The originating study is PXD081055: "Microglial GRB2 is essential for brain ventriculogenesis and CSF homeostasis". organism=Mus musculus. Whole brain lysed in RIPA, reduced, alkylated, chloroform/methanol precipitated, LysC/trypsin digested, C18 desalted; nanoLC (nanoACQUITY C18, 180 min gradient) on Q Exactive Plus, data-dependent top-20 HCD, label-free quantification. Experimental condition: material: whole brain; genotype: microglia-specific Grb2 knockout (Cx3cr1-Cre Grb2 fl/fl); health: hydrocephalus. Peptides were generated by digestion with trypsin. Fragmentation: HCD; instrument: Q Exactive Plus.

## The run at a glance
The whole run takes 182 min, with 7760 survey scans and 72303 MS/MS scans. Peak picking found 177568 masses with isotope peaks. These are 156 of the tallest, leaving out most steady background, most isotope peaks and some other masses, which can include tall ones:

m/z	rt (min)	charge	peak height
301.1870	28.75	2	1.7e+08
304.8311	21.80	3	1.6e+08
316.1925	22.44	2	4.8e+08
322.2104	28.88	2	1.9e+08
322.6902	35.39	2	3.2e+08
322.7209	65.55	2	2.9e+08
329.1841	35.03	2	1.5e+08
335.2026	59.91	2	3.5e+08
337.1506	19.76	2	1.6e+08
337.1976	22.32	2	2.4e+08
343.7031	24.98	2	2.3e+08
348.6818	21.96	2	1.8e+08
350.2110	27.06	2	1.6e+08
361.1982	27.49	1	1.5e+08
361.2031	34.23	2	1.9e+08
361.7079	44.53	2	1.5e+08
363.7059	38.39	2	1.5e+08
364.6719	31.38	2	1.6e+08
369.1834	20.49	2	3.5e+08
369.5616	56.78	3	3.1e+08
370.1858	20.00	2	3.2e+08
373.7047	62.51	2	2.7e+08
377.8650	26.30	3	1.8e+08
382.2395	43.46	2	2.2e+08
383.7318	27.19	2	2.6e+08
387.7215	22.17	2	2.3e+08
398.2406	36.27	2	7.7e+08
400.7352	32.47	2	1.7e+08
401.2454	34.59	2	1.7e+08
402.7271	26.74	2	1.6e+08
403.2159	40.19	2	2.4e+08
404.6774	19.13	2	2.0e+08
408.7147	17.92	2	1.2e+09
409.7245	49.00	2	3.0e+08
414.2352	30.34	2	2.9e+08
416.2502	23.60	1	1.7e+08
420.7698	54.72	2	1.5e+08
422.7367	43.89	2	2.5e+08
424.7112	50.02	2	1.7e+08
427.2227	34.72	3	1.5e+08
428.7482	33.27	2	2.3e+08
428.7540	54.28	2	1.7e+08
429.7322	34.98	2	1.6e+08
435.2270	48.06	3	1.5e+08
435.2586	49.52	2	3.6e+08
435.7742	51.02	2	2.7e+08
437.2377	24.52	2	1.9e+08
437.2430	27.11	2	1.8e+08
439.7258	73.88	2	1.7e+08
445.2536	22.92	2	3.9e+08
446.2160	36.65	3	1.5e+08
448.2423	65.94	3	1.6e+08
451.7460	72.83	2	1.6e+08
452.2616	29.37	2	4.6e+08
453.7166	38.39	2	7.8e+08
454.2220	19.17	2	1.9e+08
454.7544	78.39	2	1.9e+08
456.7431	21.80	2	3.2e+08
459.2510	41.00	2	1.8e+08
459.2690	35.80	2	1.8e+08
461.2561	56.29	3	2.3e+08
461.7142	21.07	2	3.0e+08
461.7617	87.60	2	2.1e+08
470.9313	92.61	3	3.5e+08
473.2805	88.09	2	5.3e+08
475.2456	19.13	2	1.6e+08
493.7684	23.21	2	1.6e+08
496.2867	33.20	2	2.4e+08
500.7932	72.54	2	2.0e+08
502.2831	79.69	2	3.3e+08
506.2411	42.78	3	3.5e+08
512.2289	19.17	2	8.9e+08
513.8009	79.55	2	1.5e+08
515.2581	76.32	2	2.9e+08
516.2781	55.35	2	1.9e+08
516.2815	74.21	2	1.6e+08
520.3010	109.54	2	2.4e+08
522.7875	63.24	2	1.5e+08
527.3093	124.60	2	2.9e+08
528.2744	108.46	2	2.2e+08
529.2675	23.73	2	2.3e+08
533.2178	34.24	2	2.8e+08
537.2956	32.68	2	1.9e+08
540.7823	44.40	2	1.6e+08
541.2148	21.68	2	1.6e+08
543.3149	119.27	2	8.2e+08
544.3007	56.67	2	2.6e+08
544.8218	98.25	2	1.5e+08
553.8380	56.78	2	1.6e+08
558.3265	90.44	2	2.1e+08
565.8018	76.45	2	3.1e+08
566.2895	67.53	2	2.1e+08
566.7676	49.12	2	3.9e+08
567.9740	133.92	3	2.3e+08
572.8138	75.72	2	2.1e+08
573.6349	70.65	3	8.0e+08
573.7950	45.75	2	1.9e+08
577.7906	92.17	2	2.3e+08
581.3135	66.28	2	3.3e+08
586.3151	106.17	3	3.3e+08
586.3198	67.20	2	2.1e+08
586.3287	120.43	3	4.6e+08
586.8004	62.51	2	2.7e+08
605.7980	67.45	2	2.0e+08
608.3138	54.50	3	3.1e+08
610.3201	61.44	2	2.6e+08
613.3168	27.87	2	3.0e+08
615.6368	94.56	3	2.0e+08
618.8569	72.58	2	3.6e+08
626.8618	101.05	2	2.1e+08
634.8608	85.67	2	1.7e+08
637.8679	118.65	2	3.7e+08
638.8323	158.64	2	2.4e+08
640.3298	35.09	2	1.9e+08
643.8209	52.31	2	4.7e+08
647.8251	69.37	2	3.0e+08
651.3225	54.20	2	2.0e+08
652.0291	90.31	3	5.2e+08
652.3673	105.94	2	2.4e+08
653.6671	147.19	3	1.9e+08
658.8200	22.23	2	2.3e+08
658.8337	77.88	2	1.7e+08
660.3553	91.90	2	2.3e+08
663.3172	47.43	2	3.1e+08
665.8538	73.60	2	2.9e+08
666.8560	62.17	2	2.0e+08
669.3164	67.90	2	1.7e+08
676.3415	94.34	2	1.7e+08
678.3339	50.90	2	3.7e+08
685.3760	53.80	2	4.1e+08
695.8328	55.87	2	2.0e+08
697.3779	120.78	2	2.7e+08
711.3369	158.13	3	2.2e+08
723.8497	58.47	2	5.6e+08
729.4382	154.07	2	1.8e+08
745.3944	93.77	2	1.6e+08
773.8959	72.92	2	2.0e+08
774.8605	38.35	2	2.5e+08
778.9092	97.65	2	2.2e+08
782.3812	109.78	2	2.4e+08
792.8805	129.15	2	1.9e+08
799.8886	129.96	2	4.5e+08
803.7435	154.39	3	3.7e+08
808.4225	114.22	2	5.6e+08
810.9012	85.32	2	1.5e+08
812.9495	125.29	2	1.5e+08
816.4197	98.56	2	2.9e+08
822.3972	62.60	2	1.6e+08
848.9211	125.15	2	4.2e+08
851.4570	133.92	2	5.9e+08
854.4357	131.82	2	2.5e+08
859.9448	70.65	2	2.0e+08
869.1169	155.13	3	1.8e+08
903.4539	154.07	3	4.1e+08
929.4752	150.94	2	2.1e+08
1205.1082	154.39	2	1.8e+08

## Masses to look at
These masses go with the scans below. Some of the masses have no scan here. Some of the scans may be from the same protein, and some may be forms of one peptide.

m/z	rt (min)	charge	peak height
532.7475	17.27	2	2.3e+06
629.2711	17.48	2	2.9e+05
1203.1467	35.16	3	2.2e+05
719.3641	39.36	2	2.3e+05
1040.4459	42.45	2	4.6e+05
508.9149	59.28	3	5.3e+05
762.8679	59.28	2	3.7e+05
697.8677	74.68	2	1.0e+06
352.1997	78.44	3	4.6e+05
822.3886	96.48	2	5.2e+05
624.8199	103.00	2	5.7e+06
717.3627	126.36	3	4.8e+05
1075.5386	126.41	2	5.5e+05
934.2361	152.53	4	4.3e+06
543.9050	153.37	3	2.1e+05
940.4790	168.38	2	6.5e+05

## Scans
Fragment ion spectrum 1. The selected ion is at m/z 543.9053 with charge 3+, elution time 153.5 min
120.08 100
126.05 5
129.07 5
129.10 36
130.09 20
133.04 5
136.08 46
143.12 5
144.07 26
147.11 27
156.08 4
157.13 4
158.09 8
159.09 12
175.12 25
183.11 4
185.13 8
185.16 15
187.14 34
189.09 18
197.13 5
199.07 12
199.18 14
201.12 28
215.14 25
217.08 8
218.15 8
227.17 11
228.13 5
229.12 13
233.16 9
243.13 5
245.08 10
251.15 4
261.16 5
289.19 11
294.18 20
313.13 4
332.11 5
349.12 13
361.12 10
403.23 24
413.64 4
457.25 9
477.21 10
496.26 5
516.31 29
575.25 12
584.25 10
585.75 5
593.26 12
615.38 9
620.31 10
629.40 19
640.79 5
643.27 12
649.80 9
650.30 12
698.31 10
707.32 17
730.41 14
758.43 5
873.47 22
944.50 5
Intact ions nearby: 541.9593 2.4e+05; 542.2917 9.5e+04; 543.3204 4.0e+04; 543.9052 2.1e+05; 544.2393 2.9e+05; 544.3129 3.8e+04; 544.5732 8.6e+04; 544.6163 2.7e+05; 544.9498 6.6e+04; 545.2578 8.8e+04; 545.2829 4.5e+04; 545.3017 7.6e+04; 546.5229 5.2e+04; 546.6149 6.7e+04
Peak identities:
120.08: Imm-F
129.10: y1-H2O
130.09: y1-NH3
136.08: Imm-Y
147.11: y1
189.09: a2
199.07: b2-H2O
217.08: b2
294.18: y2
332.11: b3
457.25: y3
477.21: y7-H2O++
584.25: y9-H2O++
593.26: y9++
620.31: y4
640.79: y10-H2O++
649.80: y10++
650.30: y10++ M+1
698.31: y11-H2O++
707.32: y11++
Peptide: DTDIVDEAIYYFK, carrying a calcium ion in place of two protons (+37.947 Da) at an undetermined site, 90%
From: Actin-related protein 2/3 complex subunit 3 (Arpc3, Q9JM76)

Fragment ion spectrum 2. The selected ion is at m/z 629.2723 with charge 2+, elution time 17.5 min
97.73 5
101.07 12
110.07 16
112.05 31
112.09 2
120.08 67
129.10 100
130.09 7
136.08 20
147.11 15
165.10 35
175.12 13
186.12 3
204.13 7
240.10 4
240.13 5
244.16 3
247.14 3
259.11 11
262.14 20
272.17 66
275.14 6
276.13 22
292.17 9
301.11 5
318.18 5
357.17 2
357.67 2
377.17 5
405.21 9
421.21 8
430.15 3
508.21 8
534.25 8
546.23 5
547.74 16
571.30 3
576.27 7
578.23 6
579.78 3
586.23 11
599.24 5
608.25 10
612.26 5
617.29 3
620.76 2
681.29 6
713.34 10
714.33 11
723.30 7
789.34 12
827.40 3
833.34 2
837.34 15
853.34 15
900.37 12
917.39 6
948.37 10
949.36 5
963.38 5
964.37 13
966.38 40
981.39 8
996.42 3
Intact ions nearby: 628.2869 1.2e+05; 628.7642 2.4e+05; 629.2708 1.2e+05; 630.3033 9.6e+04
Peak identities:
101.07: Imm-Q
129.10: y1-H2O
130.09: y1-NH3
136.08: Imm-Y
147.11: y1
262.14: y2
275.14: b2-NH3
292.17: b2
377.17: y3
421.21: b3
508.21: y4
547.74: y9++
620.76: parent-NH3++
723.30: y6
837.34: y7
948.37: y8-H2O
949.36: y8-NH3
966.38: y8
996.42: b8
Peptide: YKENSQMDDK, 99%
From: Vacuolar protein sorting-associated protein 35 (Vps35, Q9EQH3)
Probably mixed in: GDQELHGDQTR (2+, m/z 628.29): y1 175.12, b3 301.11, b4 430.15, y5 576.27, y6 713.34

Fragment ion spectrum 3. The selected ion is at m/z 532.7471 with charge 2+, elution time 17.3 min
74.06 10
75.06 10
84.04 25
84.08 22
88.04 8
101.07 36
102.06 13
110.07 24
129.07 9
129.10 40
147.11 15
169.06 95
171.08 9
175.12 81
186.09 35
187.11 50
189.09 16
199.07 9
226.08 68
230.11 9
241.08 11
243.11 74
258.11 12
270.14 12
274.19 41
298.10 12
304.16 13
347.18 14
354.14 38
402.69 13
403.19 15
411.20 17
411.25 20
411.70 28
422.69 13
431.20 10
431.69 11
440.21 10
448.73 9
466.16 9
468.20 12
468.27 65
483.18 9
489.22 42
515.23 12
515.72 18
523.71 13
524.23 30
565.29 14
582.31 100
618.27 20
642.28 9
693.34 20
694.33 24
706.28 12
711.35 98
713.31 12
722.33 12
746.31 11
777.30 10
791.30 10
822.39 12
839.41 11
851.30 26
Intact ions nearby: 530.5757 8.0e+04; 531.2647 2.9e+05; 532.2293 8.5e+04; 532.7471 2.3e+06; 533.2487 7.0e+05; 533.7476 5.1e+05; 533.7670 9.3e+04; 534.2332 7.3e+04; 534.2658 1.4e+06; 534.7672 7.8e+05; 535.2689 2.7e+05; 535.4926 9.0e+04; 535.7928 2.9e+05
Peak identities:
84.04: Imm-E-H2O
102.06: Imm-E
110.07: Imm-H
169.06: b2-NH3
175.12: y1
186.09: b2
226.08: b3-NH3
241.08: int Q[-17.0265]E
243.11: b3
274.19: y2
298.10: int GQ[-17.0265]E
347.18: y6-H2O++
354.14: b4
402.69: y7-H2O++
403.19: y7-NH3++
411.70: y7++
431.20: y8-H2O++
431.69: y8-NH3++
440.21: y8++
466.16: b5-NH3
468.27: y4
483.18: b5
524.23: parent-NH3++
565.29: y5-NH3
582.31: y5
693.34: y6-H2O
694.33: y6-NH3
711.35: y6
791.30: b8
822.39: y7
Peptide: ANGQ[-17.0265]ENGHVR, 35%; or AN[-17.0265]GQENGHVR, 35%
From: MARCKS-related protein (Marcksl1, P28667), if the peptide is right

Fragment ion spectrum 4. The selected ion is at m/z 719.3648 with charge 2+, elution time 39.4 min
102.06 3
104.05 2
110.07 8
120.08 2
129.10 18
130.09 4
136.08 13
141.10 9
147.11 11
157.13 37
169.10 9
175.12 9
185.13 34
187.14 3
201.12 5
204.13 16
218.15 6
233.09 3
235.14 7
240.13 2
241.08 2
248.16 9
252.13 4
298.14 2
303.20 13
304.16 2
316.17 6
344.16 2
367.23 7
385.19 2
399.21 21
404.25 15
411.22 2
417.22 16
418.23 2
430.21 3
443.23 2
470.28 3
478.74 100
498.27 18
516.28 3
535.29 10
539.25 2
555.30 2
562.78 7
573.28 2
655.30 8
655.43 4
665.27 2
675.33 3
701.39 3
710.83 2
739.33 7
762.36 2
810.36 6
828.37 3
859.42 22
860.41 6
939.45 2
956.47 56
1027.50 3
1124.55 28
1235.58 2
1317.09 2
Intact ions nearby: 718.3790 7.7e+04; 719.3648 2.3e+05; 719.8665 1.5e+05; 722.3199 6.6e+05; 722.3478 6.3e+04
Peak identities:
102.06: Imm-E
129.10: y1-H2O
130.09: y1-NH3
141.10: int PA-CO
147.11: y1
157.13: a2
169.10: int PA
185.13: b2
201.12: y2-NH3
218.15: y2
298.14: int EPA
411.22: b4
418.23: y4
430.21: y8++
478.74: y9++
539.25: int PPSQE
562.78: y11++
675.33: y6
762.36: y7
859.42: y8
939.45: y9-NH3
956.47: y9
1027.50: y10
1124.55: y11
1235.58: y12-H2O
Peptide: AIEPAPPSQEAEAK, 99%
From: MARCKS-related protein (Marcksl1, P28667)

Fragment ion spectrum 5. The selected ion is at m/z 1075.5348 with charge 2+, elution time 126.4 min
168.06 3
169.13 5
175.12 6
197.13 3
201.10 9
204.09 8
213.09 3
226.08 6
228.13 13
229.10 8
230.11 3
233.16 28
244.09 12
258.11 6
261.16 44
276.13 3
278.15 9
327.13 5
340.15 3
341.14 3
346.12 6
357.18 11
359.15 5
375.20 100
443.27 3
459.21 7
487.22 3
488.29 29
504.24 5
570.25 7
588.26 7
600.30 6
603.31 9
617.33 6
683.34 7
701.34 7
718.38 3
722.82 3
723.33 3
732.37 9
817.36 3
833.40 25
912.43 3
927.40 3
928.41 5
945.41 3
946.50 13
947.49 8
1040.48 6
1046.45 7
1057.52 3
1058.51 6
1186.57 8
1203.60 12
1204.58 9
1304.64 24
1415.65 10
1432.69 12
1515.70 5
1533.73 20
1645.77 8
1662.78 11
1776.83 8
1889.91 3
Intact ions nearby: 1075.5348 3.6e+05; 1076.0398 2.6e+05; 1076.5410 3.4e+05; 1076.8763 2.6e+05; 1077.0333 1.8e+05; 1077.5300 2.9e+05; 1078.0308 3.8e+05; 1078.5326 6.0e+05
Peak identities:
201.10: int PM-CO
226.08: int NE-H2O
228.13: int LN
229.10: int PM
230.11: int TQ
233.16: a2
244.09: int NE
258.11: int QE
261.16: b2
278.15: y2
341.14: int ETQ-H2O
346.12: int TED
357.18: int LNE
359.15: int ETQ
375.20: y3
487.22: int QTQE
488.29: b4
504.24: int FLNE
600.30: b5-NH3
603.31: y5
617.33: b5
701.34: b6-NH3
718.38: b6
732.37: y6
833.40: y7
946.50: y8
947.49: b8
1057.52: b9-H2O
1058.51: b9-NH3
1186.57: b10-H2O
1203.60: y10
1204.58: b10
1304.64: y11
1415.65: y12-NH3
1432.69: y12
1533.73: y13
1645.77: b14-NH3
1662.78: b14
1776.83: y15
1889.91: y16
Peptide: LFLNETQTQEITEDIPMK, 99%
From: Isoleucine--tRNA ligase, cytoplasmic (Iars1, Q8BU30)

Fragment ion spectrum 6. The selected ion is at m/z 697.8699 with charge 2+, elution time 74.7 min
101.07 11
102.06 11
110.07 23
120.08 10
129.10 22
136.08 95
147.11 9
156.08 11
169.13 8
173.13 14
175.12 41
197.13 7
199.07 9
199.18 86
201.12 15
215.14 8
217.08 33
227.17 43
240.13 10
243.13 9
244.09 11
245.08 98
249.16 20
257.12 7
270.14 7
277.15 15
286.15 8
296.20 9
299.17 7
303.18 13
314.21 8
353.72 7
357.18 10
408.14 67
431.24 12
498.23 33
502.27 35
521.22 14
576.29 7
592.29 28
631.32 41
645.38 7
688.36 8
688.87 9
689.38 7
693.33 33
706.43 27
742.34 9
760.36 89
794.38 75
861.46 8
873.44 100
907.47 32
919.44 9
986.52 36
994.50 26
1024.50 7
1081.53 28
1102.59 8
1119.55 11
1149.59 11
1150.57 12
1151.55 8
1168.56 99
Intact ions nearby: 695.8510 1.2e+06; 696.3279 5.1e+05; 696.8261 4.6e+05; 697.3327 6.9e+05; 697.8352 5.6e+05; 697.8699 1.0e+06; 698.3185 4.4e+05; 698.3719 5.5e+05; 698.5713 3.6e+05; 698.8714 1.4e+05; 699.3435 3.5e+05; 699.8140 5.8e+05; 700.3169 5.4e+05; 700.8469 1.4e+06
Peak identities:
175.12: y1
199.18: a2
227.17: b2
296.20: b3-H2O
314.21: b3
592.29: y5
693.33: y6
794.38: y7
907.47: y8
994.50: y9
1081.53: y10
1168.56: y11
Peptide: LLSSSLTTGC[+57.0215]SLR, 99%
From: N-alpha-acetyltransferase 30 (Naa30, Q8CES0)
Probably mixed in: DEYLLEEAQQR (2+, m/z 697.33): b2 245.08, y2 303.18, b3 408.14, y3 431.24, y4 502.27, b4 521.22, y5 631.32, y6 760.36, y7 873.44, y8 986.52, y9 1149.59

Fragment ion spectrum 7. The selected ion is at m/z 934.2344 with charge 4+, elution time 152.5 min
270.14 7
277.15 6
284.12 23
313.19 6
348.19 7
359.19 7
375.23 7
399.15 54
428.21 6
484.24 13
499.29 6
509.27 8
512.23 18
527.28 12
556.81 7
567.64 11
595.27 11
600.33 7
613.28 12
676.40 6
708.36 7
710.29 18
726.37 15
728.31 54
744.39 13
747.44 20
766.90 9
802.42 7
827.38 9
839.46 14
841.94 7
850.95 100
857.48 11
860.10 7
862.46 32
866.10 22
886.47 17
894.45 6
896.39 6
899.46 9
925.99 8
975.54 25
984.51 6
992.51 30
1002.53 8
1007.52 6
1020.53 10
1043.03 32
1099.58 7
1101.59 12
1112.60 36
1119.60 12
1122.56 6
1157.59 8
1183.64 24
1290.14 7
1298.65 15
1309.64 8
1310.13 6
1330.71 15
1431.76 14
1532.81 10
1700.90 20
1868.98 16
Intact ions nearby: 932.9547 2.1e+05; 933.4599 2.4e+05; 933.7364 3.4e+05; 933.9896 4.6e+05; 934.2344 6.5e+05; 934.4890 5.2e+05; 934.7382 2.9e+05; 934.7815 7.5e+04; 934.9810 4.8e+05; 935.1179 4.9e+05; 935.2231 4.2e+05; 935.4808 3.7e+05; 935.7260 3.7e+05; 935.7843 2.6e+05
Peak identities: none
Peptide: unassigned

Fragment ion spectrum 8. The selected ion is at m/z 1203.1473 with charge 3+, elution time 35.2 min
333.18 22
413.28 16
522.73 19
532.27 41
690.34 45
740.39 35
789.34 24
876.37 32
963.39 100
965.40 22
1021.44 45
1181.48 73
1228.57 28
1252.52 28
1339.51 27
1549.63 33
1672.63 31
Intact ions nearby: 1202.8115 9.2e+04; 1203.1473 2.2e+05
Peak identities:
333.18: y3
532.27: y5
690.34: y7
789.34: b9
876.37: b10
963.39: b11
1021.44: y10
1181.48: y11
1252.52: y12
1672.63: y16
Peptide: KEGGGDSSASSPTEEEQEQGEM[+15.9949]SAC[+57.0215]SDEGTAQEGK at M+2, 85%
From: MARCKS-related protein (Marcksl1, P28667)

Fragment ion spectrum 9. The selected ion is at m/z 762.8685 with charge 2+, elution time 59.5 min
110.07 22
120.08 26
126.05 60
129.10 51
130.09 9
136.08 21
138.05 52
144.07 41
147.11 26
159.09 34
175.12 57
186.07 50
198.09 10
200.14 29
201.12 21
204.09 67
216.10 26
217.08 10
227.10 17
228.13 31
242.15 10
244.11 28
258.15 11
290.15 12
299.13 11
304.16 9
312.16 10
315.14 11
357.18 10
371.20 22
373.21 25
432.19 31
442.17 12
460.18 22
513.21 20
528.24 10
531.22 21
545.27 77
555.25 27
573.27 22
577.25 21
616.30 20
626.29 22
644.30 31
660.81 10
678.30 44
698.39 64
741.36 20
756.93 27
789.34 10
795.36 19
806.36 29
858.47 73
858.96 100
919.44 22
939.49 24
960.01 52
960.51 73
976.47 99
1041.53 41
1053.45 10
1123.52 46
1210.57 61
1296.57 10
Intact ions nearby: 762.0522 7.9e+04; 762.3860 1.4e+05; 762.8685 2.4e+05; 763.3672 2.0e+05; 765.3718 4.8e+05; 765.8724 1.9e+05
Peak identities:
120.08: Imm-F
175.12: y1
290.15: y2
577.25: y5
660.81: y12-H2O++
678.30: y6
789.34: y7-NH3
806.36: y7
919.44: y8
976.47: y9
1210.57: y11
Peptide: VSQSFGLQTASEDR, 99%
From: Vacuolar protein sorting 13D (Vps13d, B1ART2)

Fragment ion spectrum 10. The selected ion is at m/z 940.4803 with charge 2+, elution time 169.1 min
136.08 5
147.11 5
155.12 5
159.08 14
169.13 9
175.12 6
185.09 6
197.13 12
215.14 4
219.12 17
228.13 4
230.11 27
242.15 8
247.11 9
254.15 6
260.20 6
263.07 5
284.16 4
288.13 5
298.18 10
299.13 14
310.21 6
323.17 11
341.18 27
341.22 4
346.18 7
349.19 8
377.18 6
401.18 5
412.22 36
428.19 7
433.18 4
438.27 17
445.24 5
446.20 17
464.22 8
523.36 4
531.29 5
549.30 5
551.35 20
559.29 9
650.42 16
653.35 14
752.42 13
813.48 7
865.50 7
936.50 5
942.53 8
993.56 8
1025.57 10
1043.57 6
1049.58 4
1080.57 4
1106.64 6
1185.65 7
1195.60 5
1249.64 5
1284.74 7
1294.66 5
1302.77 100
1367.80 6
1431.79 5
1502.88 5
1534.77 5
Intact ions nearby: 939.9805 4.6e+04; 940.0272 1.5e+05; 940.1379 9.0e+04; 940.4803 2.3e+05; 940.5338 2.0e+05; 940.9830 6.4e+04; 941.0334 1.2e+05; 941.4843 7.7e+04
Peak identities:
147.11: y1
219.12: a2
247.11: b2
260.20: y2
346.18: b3
1185.65: y10-CH4SO
1249.64: y10
1534.77: y13
Peptide: M[+15.9949]VVDAVM[+15.9949]MLDELLQLK, 50%; or M[+15.9949]VVDAVMM[+15.9949]LDELLQLK, 40%
From: T-complex protein 1 subunit eta (Cct7, P80313)
Probably mixed in: TGAFSIPVIQIVYETLK (2+, m/z 940.03): b2 159.08, b3 230.11, b4 377.18, b5 464.22, y5 653.35, y6 752.42, y7 865.50, y8 993.56, y9 1106.64, y11 1302.77, y13 1502.88

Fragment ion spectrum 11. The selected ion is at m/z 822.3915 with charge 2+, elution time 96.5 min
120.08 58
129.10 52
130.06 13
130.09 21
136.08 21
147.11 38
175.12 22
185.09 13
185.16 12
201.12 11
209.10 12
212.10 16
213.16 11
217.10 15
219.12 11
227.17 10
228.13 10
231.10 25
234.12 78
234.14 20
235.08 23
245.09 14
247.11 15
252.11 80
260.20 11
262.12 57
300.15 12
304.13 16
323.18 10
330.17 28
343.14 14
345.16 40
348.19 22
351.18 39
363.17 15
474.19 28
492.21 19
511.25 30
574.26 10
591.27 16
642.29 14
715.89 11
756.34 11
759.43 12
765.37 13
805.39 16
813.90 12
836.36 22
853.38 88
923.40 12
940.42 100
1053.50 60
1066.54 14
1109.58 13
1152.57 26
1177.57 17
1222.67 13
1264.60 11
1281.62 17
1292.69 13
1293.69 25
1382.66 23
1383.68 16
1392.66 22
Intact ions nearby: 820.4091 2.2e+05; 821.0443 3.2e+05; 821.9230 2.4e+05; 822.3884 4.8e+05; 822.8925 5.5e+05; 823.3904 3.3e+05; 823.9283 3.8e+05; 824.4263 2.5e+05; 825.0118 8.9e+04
Peak identities:
120.08: Imm-F
129.10: y1-H2O
130.09: y1-NH3
136.08: Imm-Y
147.11: y1
185.09: int SP
185.16: int VL-CO
201.12: int LS
212.10: int PN
213.16: int VL
231.10: int TE
234.12: a2
234.14: y2
245.09: b2-NH3
262.12: b2
330.17: int TEV
343.14: int PNM
345.16: b3-H2O
348.19: y3
363.17: b3
474.19: b4-H2O
492.21: b4
511.25: y4
591.27: b5
642.29: y5
765.37: y13++
836.36: y7-NH3
853.38: y7
940.42: y8
1053.50: y9
1152.57: y10
1281.62: y11
1382.66: y12
Peptide: NFTEVLSPNMYNSK, 99%
From: Threonine--tRNA ligase 2, cytoplasmic (Tars3, Q8BLY2)

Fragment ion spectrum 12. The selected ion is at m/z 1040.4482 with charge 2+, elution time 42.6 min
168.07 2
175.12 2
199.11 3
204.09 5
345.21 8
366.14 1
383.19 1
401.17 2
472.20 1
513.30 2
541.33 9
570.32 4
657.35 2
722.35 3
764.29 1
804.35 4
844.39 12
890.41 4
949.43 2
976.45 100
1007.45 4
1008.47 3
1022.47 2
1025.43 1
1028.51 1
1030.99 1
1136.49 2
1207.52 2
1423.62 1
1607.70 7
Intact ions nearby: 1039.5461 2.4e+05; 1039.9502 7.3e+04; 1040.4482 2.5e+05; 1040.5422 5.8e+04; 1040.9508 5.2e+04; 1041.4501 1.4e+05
Peak identities:
175.12: y1
472.20: b5
804.35: y16++
844.39: y9
1007.45: y10
1136.49: y11
1207.52: y12
1423.62: y14
1607.70: y16
Peptide: DASPTPSTDAEYPANGSGADR at M+1, 90%
From: Cytoplasmic protein NCK2 (Nck2, O55033)

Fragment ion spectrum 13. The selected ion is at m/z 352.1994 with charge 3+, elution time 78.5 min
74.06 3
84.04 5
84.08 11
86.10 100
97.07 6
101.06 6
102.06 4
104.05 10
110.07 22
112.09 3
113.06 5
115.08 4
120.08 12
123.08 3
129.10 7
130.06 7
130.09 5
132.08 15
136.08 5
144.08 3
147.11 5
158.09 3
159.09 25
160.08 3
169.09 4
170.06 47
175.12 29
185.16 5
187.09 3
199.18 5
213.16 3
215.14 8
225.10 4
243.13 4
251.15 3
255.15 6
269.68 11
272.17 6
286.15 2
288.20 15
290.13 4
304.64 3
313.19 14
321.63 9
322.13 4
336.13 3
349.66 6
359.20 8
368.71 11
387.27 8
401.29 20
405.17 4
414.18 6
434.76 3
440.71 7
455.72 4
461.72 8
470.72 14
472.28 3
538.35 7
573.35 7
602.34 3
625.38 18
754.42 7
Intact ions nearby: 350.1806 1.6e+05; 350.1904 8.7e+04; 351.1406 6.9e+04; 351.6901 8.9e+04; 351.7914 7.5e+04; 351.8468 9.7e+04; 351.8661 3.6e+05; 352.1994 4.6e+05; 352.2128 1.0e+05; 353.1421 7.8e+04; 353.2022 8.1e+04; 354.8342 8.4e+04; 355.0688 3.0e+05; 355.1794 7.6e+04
Peak identities:
86.10: Imm-L/I
112.09: Imm-R-NH3
158.09: y1-NH3
159.09: Imm-W
175.12: y1
255.15: y2-NH3
272.17: y2
359.20: y3
434.76: y7++
472.28: y4
754.42: y6-NH3
Peptide: WPLWLSPR, 90%; or WLESHLLR at M+1, 5%
From: Threonine--tRNA ligase 2, cytoplasmic (Tars3, Q8BLY2)

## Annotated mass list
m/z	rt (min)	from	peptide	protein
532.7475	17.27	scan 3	ANGQ[-17.0265]ENGHVR (only a guess)	Marcksl1, if the peptide is right
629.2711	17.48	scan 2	YKENSQMDDK	Vps35
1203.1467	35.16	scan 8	KEGGGDSSASSPTEEEQEQGEM[+15.9949]SAC[+57.0215]SDEGTAQEGK at M+2	Marcksl1
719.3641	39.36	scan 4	AIEPAPPSQEAEAK	Marcksl1
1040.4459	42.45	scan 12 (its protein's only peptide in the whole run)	DASPTPSTDAEYPANGSGADR at M+1	Nck2 (rests on one peptide)
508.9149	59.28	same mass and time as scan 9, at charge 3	VSQSFGLQTASEDR	Vps13d
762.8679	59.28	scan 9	VSQSFGLQTASEDR	Vps13d
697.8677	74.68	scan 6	LLSSSLTTGC[+57.0215]SLR	Naa30
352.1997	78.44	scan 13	WPLWLSPR	Tars3
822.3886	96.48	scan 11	NFTEVLSPNMYNSK	Tars3
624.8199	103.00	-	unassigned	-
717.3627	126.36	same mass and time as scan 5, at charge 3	LFLNETQTQEITEDIPMK	Iars1
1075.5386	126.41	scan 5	LFLNETQTQEITEDIPMK	Iars1
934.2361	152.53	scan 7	unassigned	-
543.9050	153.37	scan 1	DTDIVDEAIYYFK with a calcium ion in place of two protons (+37.947 Da) (unlocalised)	Arpc3
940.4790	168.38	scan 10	M[+15.9949]VVDAVM[+15.9949]MLDELLQLK (site uncertain)	Cct7

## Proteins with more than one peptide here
- Scans 4 and 8: 2 peptides of MARCKS-related protein (Marcksl1, P28667). These scans cover residues 64-77 and 110-144 of its 200 residues. Scan 3 may belong here too.
- Scans 11 and 13: 2 peptides of Threonine--tRNA ligase 2, cytoplasmic (Tars3, Q8BLY2). These scans cover residues 435-448 and 679-686 of its 790 residues.